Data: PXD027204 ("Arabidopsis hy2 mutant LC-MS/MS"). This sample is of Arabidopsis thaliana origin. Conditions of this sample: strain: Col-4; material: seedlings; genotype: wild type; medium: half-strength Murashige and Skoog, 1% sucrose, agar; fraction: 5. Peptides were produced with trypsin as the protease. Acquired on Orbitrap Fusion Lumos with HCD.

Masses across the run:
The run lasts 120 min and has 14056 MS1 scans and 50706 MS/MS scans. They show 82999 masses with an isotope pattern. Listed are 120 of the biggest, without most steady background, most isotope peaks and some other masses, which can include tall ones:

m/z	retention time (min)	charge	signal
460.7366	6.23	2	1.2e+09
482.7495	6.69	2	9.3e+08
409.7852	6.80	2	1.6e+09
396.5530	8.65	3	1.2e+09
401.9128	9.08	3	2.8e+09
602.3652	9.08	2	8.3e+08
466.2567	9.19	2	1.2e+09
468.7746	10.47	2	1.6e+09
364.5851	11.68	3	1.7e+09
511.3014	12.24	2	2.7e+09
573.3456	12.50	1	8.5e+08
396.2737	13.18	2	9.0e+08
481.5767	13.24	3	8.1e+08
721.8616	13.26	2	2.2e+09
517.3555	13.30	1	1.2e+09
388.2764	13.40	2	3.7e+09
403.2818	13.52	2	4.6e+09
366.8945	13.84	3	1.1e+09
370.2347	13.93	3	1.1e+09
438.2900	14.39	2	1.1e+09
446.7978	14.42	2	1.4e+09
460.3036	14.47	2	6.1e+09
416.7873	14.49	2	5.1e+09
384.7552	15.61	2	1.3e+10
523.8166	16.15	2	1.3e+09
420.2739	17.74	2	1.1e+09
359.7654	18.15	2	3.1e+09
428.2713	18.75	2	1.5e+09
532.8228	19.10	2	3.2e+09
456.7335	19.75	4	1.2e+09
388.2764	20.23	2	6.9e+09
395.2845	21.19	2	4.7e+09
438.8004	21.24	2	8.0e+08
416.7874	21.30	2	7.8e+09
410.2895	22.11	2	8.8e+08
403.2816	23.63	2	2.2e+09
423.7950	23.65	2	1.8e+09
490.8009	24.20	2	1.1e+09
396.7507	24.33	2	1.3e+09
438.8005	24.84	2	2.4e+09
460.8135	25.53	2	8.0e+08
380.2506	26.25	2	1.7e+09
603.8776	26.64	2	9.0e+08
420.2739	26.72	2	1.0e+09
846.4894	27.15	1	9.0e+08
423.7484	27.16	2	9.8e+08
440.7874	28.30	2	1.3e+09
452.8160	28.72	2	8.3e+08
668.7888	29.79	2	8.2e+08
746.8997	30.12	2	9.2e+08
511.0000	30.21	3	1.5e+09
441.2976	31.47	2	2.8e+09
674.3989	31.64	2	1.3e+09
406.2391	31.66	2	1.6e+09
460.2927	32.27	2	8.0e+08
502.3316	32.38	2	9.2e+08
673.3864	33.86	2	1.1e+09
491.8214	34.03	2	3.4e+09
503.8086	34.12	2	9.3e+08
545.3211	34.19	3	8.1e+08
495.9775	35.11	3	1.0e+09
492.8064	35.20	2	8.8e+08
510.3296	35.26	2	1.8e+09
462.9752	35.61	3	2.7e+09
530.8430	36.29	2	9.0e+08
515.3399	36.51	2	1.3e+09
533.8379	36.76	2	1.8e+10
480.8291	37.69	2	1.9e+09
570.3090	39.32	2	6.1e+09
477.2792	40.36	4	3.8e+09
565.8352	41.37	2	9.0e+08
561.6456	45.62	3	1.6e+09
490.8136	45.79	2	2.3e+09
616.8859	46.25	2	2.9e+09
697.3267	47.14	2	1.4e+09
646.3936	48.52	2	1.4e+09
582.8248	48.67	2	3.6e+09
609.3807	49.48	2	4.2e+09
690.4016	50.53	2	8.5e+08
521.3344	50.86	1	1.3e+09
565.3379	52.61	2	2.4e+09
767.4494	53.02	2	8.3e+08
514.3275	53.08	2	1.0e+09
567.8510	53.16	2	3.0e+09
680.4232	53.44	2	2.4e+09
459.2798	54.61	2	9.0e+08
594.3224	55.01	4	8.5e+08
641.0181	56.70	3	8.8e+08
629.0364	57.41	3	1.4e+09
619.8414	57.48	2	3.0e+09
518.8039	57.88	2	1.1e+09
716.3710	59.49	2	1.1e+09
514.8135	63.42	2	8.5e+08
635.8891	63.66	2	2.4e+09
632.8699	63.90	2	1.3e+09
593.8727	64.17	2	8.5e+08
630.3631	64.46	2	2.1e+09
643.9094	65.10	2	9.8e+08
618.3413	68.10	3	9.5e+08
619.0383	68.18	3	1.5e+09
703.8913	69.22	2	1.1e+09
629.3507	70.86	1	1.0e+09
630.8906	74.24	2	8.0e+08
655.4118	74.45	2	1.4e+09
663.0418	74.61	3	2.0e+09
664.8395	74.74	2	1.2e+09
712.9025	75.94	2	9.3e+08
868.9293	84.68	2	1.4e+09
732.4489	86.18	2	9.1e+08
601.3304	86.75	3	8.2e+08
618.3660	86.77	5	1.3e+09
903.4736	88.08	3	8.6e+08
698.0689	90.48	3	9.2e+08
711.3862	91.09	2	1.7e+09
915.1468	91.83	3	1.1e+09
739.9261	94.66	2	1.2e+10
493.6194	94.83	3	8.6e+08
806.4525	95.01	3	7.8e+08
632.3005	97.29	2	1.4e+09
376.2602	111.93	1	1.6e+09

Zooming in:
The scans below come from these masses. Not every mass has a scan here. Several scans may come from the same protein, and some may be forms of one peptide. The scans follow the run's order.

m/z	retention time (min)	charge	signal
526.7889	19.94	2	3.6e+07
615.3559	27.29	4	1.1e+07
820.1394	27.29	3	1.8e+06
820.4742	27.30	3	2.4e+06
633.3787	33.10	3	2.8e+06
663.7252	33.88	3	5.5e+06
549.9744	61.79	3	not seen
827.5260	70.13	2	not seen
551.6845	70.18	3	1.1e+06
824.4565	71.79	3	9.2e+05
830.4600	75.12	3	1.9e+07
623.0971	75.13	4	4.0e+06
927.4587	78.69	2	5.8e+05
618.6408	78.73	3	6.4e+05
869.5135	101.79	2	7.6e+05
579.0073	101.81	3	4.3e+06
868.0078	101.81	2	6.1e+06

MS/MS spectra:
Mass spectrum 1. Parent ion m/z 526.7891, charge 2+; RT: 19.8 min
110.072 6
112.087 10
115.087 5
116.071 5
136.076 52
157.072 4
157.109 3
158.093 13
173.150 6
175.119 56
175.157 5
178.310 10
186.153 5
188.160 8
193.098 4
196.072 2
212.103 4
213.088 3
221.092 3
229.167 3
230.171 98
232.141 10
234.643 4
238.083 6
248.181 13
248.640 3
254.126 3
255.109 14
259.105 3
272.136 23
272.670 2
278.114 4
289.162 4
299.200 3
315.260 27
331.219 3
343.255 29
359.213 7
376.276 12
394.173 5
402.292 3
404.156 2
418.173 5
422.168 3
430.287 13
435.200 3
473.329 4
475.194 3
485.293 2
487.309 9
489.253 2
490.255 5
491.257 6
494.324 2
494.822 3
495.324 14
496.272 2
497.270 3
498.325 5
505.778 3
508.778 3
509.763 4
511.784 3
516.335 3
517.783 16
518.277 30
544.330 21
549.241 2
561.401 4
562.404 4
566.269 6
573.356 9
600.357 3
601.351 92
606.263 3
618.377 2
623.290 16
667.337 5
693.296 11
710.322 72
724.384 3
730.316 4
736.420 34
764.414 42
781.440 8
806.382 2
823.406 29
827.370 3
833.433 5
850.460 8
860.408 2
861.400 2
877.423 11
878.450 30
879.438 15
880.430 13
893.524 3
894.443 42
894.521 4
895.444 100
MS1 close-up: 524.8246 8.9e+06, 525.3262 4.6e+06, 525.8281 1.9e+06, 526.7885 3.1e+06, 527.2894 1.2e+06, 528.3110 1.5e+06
Call: [+229.1629]-LSGGGYNR
ID confidence: high
Identified fragments: 230.171 tag ion, 601.351 b5, 710.322 y7, 175.119 y1, 136.076 imm(Y), 764.414 b6, 736.420 a6, 878.450 b7, 518.277 parent-17^2+, 343.255 b1, 315.260 a1, 272.136 y2-17, 544.330 b4, 517.783 parent-18^2+, 623.290 y6, 430.287 b2, 158.093 y1-17, 693.296 y7-17, 112.087 imm(R-17), 573.356 a5, 487.309 b3, 850.460 a7, 566.269 y5, 193.098 int GY-28, 278.114 int YN, 289.162 y2, 402.292 a2, 435.200 y3-17, 606.263 y6-17, 516.335 a4, 259.105 int SGGG, 221.092 int GY, 157.109 y1-18, 549.241 y5-17

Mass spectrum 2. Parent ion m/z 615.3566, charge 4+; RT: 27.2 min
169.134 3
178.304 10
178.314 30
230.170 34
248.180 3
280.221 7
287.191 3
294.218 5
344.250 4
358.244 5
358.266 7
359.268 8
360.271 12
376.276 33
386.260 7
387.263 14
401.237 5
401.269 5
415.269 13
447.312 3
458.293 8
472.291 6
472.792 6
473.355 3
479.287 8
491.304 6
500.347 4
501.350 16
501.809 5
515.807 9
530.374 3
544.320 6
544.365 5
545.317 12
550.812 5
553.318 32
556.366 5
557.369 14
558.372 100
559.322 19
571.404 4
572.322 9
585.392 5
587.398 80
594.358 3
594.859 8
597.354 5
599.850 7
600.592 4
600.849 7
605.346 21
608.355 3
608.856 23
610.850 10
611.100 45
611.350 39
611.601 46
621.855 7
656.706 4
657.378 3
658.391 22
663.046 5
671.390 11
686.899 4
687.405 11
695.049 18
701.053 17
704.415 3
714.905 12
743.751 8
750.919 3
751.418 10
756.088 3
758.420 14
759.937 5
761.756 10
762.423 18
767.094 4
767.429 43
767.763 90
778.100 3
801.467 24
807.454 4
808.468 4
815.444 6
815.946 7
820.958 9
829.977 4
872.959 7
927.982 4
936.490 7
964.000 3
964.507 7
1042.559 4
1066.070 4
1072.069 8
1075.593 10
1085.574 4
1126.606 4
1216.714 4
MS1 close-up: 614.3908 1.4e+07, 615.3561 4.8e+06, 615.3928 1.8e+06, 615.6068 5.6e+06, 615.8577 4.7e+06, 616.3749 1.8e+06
Call: [+229.1629]-K[+229.1629]QNNSSVVGERPVNDK[+229.1629]
ID confidence: high
Identified fragments: 611.601 parent-17^4+ 2nd isotope, 611.100 parent-17^4+, 611.350 parent-17^4+ isotope, 230.170 tag ion, 376.276 y1, 553.318 b11^3+, 801.467 y5, 608.856 b7^2+, 658.391 b8^2+, 605.346 y3, 559.322 b6^2+, 695.049 b15^3+, 758.420 y12^2+, 415.269 b3^2+, 714.905 y11^2+, 671.390 y10^2+, 610.850 parent-18^4+, 751.418 b10^2+, 515.807 b5^2+, 820.958 b11-17^2+, 572.322 y8^2+, 479.287 y6^2+, 936.490 y15^2+, 358.266 y1-18, 815.946 y13^2+ isotope, 599.850 b7-18^2+, 621.855 y9^2+, 472.792 b4^2+ isotope, 491.304 y2, 472.291 b4^2+, 815.444 y13^2+, 294.218 b1^2+, 550.812 b6-17^2+, 358.244 b2^2+, 401.237 y5^2+, 686.899 b9^2+, 927.982 y15-17^2+, 1216.714 b7, 1126.606 y8-17, 656.706 b14^3+, 704.415 y4

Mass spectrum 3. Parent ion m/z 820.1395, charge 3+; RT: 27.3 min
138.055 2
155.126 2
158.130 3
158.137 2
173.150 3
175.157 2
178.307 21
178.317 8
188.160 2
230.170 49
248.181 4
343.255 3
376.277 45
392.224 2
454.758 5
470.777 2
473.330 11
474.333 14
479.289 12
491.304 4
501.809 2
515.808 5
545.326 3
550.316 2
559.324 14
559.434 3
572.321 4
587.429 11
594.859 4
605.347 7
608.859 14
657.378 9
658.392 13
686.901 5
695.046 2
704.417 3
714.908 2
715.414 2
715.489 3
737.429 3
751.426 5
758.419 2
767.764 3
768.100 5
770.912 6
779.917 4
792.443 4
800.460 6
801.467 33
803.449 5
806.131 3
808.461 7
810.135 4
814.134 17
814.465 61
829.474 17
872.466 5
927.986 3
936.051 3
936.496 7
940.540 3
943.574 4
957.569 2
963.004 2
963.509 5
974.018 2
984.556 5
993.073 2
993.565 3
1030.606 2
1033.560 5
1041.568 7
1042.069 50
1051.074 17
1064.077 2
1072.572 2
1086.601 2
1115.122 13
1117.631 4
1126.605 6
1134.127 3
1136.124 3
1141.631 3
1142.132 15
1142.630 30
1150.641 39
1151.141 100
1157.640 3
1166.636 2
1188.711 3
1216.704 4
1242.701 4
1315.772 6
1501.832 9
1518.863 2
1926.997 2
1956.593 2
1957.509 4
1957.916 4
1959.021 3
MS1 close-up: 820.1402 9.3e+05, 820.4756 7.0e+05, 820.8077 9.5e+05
The same neutral mass as scan 2, in a different charge state and at about the same time. Recurring here: scan 2's y3, y4, y5, y6^2+, y8^2+, y11^2+, y12^2+ and y15^2+.
Call: [+229.1629]-K[+229.1629]QNNSSVVGERPVNDK[+229.1629]
ID confidence: high
Identified fragments: 814.465 parent-17^3+, 1042.069 b15^2+, 230.170 tag ion, 376.277 y1, 801.467 y5, 829.474 b11^2+, 814.134 parent-18^3+, 608.859 b7^2+, 559.324 b6^2+, 658.392 b8^2+, 479.289 y6^2+, 587.429 b1, 1501.832 b10, 605.347 y3, 936.496 y15^2+, 1126.605 y8-17, 1315.772 b8, 984.556 b14^2+, 751.426 b10^2+, 515.808 b5^2+, 1033.560 b15-17^2+, 872.466 y14^2+, 686.901 b9^2+, 1216.704 b7, 943.574 b4, 572.321 y8^2+, 1117.631 b6, 491.304 y2, 1242.701 y9, 927.986 y15-17^2+, 1188.711 a7, 715.489 b2, 559.434 a1, 704.417 y4, 940.540 y6-17, 715.414 y11^2+ isotope, 957.569 y6, 470.777 y6-17^2+, 714.908 y11^2+, 550.316 b6-18^2+, 1030.606 b5, 758.419 y12^2+

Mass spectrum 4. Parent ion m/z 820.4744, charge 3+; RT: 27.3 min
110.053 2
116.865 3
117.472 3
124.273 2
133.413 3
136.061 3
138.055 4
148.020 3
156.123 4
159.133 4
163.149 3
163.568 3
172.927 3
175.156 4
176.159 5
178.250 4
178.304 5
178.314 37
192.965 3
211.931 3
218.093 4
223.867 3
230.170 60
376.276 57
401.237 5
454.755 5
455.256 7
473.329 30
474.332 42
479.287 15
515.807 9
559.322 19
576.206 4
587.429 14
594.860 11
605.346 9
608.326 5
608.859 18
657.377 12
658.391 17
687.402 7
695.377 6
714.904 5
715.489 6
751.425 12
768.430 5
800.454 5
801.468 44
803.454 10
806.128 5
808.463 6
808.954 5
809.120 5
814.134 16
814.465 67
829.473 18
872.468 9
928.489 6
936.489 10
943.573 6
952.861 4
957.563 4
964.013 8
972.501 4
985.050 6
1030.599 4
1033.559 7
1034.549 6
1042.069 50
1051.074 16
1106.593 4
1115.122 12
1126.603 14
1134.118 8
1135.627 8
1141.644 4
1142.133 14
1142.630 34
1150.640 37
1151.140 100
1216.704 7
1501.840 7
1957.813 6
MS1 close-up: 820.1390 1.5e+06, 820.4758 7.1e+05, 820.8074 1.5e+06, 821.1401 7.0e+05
Call: [+229.1629]-K[+229.1629]QNNSSVVGERPVNDK[+229.1629] picked at isotope +1
ID confidence: high
Identified fragments: 814.465 parent-17^3+, 230.170 tag ion, 376.276 y1, 1042.069 b15^2+, 801.468 y5, 559.322 b6^2+, 608.859 b7^2+, 829.473 b11^2+, 658.391 b8^2+, 814.134 parent-18^3+, 479.287 y6^2+, 587.429 b1, 1126.603 y8-17, 751.425 b10^2+, 936.489 y15^2+, 515.807 b5^2+, 605.346 y3, 872.468 y14^2+, 1033.559 b15-17^2+, 1216.704 b7, 1501.840 b10, 943.573 b4, 715.489 b2, 401.237 y5^2+, 714.904 y11^2+, 957.563 y6, 1030.599 b5

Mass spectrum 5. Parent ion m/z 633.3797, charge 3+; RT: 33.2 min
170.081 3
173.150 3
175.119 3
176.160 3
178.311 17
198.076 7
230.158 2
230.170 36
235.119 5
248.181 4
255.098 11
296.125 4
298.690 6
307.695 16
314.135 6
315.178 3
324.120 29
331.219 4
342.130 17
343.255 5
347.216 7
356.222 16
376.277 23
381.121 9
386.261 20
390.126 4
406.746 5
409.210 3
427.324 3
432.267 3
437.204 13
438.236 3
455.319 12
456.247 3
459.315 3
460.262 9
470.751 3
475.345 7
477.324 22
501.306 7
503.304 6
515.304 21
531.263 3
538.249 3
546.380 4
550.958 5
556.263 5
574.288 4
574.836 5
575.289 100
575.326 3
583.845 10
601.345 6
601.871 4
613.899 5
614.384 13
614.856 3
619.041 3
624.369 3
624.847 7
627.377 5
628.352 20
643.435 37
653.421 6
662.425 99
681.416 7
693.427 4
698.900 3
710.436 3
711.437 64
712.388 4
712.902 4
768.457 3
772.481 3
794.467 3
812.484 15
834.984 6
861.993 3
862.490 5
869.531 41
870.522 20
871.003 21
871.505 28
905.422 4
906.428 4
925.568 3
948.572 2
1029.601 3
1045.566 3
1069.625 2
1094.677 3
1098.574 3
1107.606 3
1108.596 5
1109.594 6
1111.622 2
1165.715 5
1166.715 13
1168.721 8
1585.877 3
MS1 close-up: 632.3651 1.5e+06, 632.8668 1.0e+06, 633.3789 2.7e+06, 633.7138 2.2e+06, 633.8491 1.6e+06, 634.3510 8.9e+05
Call: [+229.1629]-TEDPK[+229.1629]PEPAVK[+229.1629]
ID confidence: high
Identified fragments: 575.289 b3, 662.425 y8^2+, 869.531 y6, 643.435 y4, 230.170 tag ion, 324.120 int EDP-18, 376.277 y1, 515.304 b5^2+, 628.352 b7^2+, 342.130 int EDP, 455.319 int PK[+229.1629], 460.262 b2, 475.345 y2, 681.416 int PK[+229.1629]PE, 653.421 y8-18^2+, 627.377 parent-18^3+, 613.899 y7^2+, 331.219 b1, 546.380 y3, 427.324 int PK[+229.1629]-28, 772.481 y5, 1029.601 b5, 432.267 a2

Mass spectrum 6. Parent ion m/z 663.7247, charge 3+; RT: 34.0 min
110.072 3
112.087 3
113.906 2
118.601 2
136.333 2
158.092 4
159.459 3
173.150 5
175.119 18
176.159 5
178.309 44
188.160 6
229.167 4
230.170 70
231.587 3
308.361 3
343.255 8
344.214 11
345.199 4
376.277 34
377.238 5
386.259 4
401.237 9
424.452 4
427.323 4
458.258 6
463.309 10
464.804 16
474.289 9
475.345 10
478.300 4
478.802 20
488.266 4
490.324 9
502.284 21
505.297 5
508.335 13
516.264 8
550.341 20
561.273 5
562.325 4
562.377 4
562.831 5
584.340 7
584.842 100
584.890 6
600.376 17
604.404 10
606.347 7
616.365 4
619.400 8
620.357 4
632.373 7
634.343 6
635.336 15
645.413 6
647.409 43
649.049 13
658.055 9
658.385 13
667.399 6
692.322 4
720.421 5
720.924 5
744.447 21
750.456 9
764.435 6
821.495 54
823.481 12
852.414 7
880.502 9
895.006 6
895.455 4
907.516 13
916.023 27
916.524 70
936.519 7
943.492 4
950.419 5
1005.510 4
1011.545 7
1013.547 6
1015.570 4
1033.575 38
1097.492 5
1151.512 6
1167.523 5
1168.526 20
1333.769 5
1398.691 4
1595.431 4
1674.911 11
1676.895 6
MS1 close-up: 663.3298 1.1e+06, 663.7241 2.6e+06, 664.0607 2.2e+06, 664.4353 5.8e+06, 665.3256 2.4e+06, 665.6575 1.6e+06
Call: [+229.1629]-NGTPK[+229.1629]PDASISSK[+229.1629]
ID confidence: high
Identified fragments: 584.842 b7^2+, 230.170 tag ion, 821.495 y6, 1033.575 y8, 376.277 y1, 502.284 b3, 744.447 y10^2+, 478.802 b5^2+, 550.341 y3, 658.385 parent-17^3+ isotope, 823.481 y12^2+, 344.214 b1, 463.309 y2, 658.055 parent-17^3+, 750.456 y5, 401.237 b2, 474.289 a3, 936.519 y7, 667.399 int PK[+229.1629]PD, 645.413 y4-18, 720.924 b10^2+ isotope, 720.421 b10^2+, 620.357 b8^2+, 1015.570 y8-18

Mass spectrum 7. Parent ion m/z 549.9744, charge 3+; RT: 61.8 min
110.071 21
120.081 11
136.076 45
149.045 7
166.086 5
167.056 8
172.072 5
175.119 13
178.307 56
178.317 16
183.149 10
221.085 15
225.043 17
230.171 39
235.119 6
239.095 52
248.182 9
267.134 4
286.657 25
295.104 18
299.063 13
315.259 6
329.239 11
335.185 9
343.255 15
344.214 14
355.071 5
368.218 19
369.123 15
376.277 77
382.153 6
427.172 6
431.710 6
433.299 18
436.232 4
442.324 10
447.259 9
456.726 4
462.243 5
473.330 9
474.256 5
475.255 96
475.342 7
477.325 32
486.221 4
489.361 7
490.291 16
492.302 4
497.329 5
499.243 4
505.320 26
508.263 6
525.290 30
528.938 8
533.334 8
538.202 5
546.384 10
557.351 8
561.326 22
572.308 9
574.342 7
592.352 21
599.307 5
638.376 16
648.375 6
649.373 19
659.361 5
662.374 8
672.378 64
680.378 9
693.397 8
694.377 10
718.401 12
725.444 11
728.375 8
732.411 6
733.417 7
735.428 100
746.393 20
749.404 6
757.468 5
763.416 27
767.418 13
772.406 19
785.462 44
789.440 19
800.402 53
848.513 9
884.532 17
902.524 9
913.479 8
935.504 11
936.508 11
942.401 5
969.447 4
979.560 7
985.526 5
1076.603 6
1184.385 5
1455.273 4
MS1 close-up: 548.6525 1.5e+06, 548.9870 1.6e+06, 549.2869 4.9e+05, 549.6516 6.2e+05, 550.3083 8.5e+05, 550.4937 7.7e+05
Call: [+229.1629]-NMPPMLPINHVR
ID confidence: high
Identified fragments: 735.428 y6, 475.255 b2, 800.402 b5, 230.171 tag ion, 525.290 y4, 110.071 imm(H), 368.218 y6^2+, 649.373 int PPMLPI, 772.406 a5, 638.376 y5, 344.214 b1, 175.119 y1, 718.401 y6-17, 848.513 y7, 447.259 a2, 572.308 b3, 913.479 b6, 979.560 y8, 1076.603 y9, 508.263 y4-17

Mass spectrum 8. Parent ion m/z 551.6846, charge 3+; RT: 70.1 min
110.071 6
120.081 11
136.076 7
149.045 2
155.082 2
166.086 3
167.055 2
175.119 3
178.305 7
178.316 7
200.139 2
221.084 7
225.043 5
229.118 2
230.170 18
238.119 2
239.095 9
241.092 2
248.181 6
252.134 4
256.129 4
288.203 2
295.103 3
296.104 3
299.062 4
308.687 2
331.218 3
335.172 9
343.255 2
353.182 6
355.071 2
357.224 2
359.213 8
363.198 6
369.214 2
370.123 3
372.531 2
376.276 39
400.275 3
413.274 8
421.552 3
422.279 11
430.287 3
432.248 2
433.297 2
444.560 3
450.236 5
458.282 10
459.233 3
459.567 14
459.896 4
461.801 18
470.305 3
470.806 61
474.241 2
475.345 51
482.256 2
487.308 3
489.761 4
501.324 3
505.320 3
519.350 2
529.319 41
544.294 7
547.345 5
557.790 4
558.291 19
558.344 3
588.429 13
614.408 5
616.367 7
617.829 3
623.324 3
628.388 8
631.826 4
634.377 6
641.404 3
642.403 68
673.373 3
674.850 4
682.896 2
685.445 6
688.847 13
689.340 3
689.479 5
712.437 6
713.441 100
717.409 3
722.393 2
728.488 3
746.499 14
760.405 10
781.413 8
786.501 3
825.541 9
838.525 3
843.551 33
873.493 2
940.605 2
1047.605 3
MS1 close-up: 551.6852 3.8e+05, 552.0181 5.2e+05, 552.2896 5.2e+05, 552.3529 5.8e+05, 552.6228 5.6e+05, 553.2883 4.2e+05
Call: [+229.1629]-EVALAPPGTIVK[+229.1629]
ID confidence: high
Identified fragments: 713.441 b5, 642.403 b4, 470.806 y7^2+, 475.345 y2, 529.319 b3, 376.276 y1, 843.551 y6, 230.170 tag ion, 461.801 y7-18^2+, 746.499 y5, 588.429 y3, 422.279 y6^2+, 458.282 b2, 825.541 y6-18, 413.274 y6-18^2+, 359.213 b1, 685.445 a5, 353.182 int PPGT, 689.479 y4, 614.408 a4, 252.134 int PPG, 256.129 int PGT, 728.488 y5-18, 1047.605 b9-18, 430.287 a2, 501.324 a3, 331.218 a1, 155.082 int PG, 238.119 int PGT-18, 940.605 y7, 369.214 int PGTI

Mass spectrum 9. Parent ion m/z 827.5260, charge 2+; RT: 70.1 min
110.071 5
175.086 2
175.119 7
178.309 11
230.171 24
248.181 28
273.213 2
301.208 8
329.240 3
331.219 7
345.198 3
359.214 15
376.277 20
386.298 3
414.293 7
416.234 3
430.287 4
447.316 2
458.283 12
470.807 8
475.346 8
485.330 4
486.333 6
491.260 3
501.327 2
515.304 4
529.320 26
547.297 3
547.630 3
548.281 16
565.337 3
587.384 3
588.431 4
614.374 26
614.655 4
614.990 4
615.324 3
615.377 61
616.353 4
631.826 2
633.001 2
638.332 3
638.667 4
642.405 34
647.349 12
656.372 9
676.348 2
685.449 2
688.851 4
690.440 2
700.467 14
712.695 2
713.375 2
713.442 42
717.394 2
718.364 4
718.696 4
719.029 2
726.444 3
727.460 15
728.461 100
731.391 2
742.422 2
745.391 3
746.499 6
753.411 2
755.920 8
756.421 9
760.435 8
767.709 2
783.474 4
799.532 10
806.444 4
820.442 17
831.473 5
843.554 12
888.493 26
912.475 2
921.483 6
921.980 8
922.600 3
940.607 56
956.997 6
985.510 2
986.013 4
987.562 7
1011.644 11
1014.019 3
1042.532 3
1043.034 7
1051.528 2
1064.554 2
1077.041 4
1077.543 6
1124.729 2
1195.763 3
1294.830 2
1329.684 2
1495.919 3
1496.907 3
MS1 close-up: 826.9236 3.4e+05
Call: [+229.1629]-EVALAPPGTIVK[+229.1629] picked at isotope +1
ID confidence: high
Identified fragments: 940.607 y7, 713.442 b5, 642.405 b4, 529.320 b3, 230.171 tag ion, 376.277 y1, 359.214 b1, 458.283 b2, 843.554 y6, 1011.644 y8, 470.807 y7^2+, 475.346 y2, 331.219 a1, 746.499 y5, 430.287 a2, 588.431 y3, 565.337 int PPGTIV, 1195.763 y10, 922.600 y7-18, 1124.729 y9, 685.449 a5, 1294.830 y11, 501.327 a3

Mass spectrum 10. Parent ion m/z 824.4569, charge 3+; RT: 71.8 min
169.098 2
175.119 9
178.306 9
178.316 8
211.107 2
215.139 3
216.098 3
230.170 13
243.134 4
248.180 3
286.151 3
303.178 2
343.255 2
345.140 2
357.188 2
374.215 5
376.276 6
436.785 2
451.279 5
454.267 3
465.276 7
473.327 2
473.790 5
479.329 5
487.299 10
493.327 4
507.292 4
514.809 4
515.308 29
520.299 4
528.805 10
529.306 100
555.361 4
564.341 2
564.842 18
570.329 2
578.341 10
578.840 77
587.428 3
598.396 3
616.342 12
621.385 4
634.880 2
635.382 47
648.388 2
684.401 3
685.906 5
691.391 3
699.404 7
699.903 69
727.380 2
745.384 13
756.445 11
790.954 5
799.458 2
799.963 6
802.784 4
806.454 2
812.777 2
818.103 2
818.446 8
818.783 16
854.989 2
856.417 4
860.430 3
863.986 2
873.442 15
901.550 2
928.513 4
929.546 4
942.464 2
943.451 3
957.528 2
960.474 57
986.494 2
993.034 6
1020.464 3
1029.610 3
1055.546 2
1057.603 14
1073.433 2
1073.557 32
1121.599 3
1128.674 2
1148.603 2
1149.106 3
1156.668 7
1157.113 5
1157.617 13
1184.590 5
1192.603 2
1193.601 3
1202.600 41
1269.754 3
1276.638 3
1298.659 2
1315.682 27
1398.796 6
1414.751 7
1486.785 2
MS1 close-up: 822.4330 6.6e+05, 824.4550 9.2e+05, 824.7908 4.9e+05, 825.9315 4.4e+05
Call: [+229.1629]-K[+229.1629]SD[-18.0106]GTQVLEISQEELAQR
ID confidence: low
Next best: [+229.1629]-K[+229.1629]S[-18.0106]DGTQVLEISQEELAQR (very low); [+229.1629]-K[+229.1629]SDGT[-18.0106]QVLEISQEELAQR (very low)
Same sequence; the site is what is uncertain.
Identified fragments (best match): 529.306 b6^2+, 578.840 b7^2+, 699.903 b9^2+, 960.474 y8, 635.382 b8^2+, 1202.600 y10, 1073.557 y9, 1315.682 y11, 818.783 parent-17^3+, 873.442 y7, 1057.603 b6, 745.384 y6, 230.170 tag ion, 616.342 y5, 756.445 b10^2+, 487.299 y4, 175.119 y1, 818.446 parent-18^3+, 1414.751 y12, 1156.668 b7, 465.276 b5^2+, 993.034 b14^2+, 1398.796 b9, 799.963 b11^2+, 374.215 y3, 1184.590 y10-18, 790.954 b11-18^2+, 929.546 b5, 243.134 int LE, 856.417 y7-17, 520.299 b6-18^2+, 928.513 b13^2+, 1029.610 a6, 215.139 int LE-28, 1269.754 b8, 587.428 b1, 943.451 y8-17, 691.391 b9-17^2+, 286.151 y2-17, 216.098 int SQ, 942.464 y8-18, 1128.674 a7, 570.329 b7-17^2+, 863.986 b12^2+, 901.550 a5, 1055.546 y9-18, 345.140 int SQE, 357.188 y3-17, 854.989 b12-18^2+, 303.178 y2, 1298.659 y11-17

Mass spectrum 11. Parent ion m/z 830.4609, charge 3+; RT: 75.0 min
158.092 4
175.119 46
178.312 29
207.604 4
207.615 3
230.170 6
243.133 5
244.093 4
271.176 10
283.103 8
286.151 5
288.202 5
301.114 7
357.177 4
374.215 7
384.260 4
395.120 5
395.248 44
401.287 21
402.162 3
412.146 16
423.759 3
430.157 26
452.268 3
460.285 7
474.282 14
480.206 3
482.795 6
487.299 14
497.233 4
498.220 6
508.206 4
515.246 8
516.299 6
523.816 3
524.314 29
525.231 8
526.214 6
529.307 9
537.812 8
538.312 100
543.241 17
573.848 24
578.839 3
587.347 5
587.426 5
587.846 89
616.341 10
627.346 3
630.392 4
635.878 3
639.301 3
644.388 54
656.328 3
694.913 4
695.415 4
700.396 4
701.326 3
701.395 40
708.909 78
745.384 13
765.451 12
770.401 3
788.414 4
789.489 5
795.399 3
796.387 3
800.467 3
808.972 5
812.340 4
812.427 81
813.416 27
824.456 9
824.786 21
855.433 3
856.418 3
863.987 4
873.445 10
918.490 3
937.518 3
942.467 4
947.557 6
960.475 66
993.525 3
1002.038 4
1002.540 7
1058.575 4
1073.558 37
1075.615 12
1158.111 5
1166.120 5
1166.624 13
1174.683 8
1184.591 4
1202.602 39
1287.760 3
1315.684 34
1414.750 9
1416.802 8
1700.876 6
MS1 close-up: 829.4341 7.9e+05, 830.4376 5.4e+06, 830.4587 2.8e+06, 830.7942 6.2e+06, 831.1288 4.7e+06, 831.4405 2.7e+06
Call: [+229.1629]-K[+229.1629]SDGTQVLEISQEELAQR
ID confidence: high
Identified fragments: 538.312 b6^2+, 587.846 b7^2+, 708.909 b9^2+, 960.475 y8, 644.388 b8^2+, 175.119 y1, 395.248 b3^2+, 1202.602 y10, 1073.558 y9, 1315.684 y11, 824.786 parent-17^3+, 474.282 b5^2+, 487.299 y4, 745.384 y6, 765.451 b10^2+, 1075.615 b6, 873.445 y7, 616.341 y5, 824.456 parent-18^3+, 529.307 b6-18^2+, 1414.750 y12, 1174.683 b7, 1416.802 b9, 374.215 y3, 1002.540 b14^2+ isotope, 947.557 b5, 1700.876 y15, 230.170 tag ion, 286.151 y2-17, 789.489 b3, 243.133 int LE, 808.972 b11^2+, 587.426 b1, 942.467 y8-18, 1002.038 b14^2+, 1058.575 b15^2+, 158.092 y1-17, 1184.591 y10-18, 863.987 b12-18^2+, 700.396 b9-17^2+, 635.878 b8-17^2+, 856.418 y7-17, 937.518 b13^2+, 855.433 y7-18, 1287.760 b8, 578.839 b7-18^2+, 423.759 b4^2+, 993.525 b14-17^2+, 402.162 int DGTQ

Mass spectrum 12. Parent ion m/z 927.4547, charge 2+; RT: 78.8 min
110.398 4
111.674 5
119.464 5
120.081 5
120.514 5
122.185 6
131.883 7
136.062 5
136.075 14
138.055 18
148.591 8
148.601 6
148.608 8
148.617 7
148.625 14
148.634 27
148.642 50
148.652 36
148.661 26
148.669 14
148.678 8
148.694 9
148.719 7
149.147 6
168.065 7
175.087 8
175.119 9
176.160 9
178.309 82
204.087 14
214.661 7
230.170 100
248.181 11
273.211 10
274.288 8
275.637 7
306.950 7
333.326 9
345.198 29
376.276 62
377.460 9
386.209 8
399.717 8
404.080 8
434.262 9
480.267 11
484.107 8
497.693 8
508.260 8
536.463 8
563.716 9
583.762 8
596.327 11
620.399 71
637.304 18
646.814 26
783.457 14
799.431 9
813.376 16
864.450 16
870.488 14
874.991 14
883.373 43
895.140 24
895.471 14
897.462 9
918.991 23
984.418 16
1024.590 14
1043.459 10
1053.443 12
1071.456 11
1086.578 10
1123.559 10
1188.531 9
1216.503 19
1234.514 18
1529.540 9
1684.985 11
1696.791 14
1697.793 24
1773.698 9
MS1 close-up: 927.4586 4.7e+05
Call: [+229.1629]-DYEMDTSYPFK[+229.1629]
ID confidence: high
Identified fragments: 230.170 tag ion, 620.399 y3, 376.276 y1, 883.373 b5, 345.198 b1, 1216.503 b8-18, 637.304 b3, 1234.514 b8, 984.418 b6, 136.075 imm(Y), 870.488 y5, 783.457 y4, 1053.443 b7-18, 480.267 a2, 1071.456 b7, 1086.578 y7, 1043.459 a7, 508.260 b2, 120.081 imm(F)

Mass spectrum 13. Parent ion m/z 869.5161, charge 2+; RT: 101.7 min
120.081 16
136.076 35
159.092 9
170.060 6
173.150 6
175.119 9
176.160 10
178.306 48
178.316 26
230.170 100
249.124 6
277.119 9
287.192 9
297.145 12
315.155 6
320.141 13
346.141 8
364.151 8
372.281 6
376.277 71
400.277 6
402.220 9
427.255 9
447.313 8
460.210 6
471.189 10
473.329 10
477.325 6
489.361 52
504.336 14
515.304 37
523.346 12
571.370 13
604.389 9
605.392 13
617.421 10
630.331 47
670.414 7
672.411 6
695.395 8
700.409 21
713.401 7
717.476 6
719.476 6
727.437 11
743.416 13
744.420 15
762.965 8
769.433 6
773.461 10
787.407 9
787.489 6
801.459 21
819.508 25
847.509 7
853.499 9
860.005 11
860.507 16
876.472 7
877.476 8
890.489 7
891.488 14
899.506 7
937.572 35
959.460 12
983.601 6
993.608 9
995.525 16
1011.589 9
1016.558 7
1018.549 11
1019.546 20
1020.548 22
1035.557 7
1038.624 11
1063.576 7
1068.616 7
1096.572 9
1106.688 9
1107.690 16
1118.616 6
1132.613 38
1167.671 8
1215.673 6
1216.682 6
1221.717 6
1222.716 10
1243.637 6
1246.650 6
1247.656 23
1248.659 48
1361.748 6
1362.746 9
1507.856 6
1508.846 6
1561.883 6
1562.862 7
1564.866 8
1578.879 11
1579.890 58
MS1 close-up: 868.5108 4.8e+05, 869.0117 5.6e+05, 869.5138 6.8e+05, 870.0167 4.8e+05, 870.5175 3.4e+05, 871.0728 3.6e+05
Call: [+229.1629]-GLDDLFQIDIK[+229.1629] picked at isotope +3
ID confidence: high
Identified fragments: 230.170 tag ion, 376.277 y1, 489.361 y2, 1248.659 b9 2nd isotope, 630.331 b4, 515.304 b3, 1247.656 b9 isotope, 1020.548 b7 2nd isotope, 1019.546 b7 isotope, 120.081 imm(F), 744.420 b5 isotope, 891.488 b6 isotope, 605.392 y3 isotope, 743.416 b5, 1018.549 b7, 604.389 y3, 287.192 b1, 890.489 b6, 372.281 a2, 717.476 y4, 1246.650 b9, 400.277 b2

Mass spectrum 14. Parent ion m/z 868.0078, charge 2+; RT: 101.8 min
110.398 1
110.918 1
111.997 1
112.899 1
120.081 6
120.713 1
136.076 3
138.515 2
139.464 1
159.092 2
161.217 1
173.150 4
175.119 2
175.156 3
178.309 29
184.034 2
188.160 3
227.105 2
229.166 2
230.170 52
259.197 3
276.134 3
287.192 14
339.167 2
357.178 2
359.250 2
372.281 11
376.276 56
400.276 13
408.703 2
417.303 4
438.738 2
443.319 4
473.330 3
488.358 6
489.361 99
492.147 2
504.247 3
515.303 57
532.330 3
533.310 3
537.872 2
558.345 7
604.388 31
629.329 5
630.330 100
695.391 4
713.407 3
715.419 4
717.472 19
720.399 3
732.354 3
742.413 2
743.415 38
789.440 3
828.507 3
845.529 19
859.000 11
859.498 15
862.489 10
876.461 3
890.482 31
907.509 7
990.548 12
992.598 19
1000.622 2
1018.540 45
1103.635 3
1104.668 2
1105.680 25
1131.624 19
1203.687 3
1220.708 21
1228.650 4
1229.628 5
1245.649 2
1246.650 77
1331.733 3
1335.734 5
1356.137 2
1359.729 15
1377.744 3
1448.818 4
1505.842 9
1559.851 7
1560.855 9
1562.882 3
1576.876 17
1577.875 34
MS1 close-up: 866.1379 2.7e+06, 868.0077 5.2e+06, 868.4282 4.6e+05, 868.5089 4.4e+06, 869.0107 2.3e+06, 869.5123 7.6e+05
Call: [+229.1629]-GLDDLFQIDIK[+229.1629]
ID confidence: high
Identified fragments: 630.330 b4, 489.361 y2, 1246.650 b9, 515.303 b3, 376.276 y1, 230.170 tag ion, 1018.540 b7, 743.415 b5, 890.482 b6, 604.388 y3, 1105.680 y7, 1220.708 y8, 845.529 y5, 717.472 y4, 992.598 y6, 1131.624 b8, 859.498 parent-17^2+, 1359.729 b10, 287.192 b1, 400.276 b2, 990.548 a7, 859.000 parent-18^2+, 372.281 a2, 862.489 a6, 120.081 imm(F), 1335.734 y9, 1229.628 b9-17, 1448.818 y10, 1228.650 b9-18, 715.419 a5, 504.247 int DLFQ, 1331.733 a10, 276.134 int FQ, 259.197 a1, 828.507 y5-17, 1203.687 y8-17, 1103.635 a8, 359.250 y1-17, 357.178 int QID

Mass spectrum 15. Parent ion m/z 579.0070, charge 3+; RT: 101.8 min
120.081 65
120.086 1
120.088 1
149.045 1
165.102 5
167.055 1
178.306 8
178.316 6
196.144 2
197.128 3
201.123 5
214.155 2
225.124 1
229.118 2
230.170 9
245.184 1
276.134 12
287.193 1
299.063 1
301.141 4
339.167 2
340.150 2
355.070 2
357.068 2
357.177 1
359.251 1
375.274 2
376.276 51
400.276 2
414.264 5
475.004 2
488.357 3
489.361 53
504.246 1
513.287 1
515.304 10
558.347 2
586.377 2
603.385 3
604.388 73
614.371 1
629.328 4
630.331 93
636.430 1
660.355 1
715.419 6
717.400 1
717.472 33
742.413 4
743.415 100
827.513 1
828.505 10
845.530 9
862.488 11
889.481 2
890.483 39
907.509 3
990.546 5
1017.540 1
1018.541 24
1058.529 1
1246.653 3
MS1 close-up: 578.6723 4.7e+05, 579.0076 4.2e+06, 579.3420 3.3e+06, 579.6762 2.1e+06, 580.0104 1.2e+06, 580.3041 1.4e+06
Same neutral mass as scan 14, at another charge and at about the same time. Recurring here: scan 14's b6, b7, b9, y1, y2, y3, y4 and y5.
Call: [+229.1629]-GLDDLFQIDIK[+229.1629]
ID confidence: high
Identified fragments: 743.415 b5, 630.331 b4, 604.388 y3, 120.081 imm(F), 489.361 y2, 376.276 y1, 890.483 b6, 717.472 y4, 1018.541 b7, 276.134 int FQ, 862.488 a6, 828.505 y5-17, 515.304 b3, 230.170 tag ion, 845.530 y5, 715.419 a5, 414.264 y5-18^2+, 990.546 a7, 201.123 int LD-28, 1246.653 b9, 229.118 int LD, 586.377 y3-18, 400.276 b2, 827.513 y5-18, 359.251 y1-17, 357.177 int QID, 287.193 b1, 245.184 y2^2+, 504.246 int DLFQ

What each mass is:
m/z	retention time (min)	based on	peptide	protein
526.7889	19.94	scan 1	[+229.1629]-LSGGGYNR	REC2
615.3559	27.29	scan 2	[+229.1629]-K[+229.1629]QNNSSVVGERPVNDK[+229.1629]	REC2
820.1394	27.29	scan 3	[+229.1629]-K[+229.1629]QNNSSVVGERPVNDK[+229.1629]	REC2
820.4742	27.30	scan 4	[+229.1629]-K[+229.1629]QNNSSVVGERPVNDK[+229.1629] picked at isotope +1	REC2
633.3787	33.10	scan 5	[+229.1629]-TEDPK[+229.1629]PEPAVK[+229.1629]	REC2
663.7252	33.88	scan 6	[+229.1629]-NGTPK[+229.1629]PDASISSK[+229.1629]	REC2
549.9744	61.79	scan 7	[+229.1629]-NMPPMLPINHVR	REC2
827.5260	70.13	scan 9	[+229.1629]-EVALAPPGTIVK[+229.1629] picked at isotope +1	REC2
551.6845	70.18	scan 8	[+229.1629]-EVALAPPGTIVK[+229.1629]	REC2
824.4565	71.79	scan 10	[+229.1629]-K[+229.1629]SD[-18.0106]GTQVLEISQEELAQR (site uncertain)	REC2
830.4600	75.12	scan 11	[+229.1629]-K[+229.1629]SDGTQVLEISQEELAQR	REC2
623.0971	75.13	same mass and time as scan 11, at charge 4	[+229.1629]-K[+229.1629]SDGTQVLEISQEELAQR	REC2
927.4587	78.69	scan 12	[+229.1629]-DYEMDTSYPFK[+229.1629]	REC2
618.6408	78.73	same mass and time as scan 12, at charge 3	[+229.1629]-DYEMDTSYPFK[+229.1629]	REC2
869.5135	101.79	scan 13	[+229.1629]-GLDDLFQIDIK[+229.1629] picked at isotope +3	REC2
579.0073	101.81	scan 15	[+229.1629]-GLDDLFQIDIK[+229.1629]	REC2
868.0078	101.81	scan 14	[+229.1629]-GLDDLFQIDIK[+229.1629]	REC2

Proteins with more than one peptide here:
- Scans 1, 2, 3, 4, 5, 6, 7, 8, 9, 10, 11, 12, 13, 14 and 15: 9 peptides of Protein REDUCED CHLOROPLAST COVERAGE 2 (REC2, F4JKH6). These scans cover residues 231-241, 440-457, 605-615, 861-871, 1124-1136, 1325-1340, 1374-1385, 1603-1614 and 1632-1639 of its 1819 residues.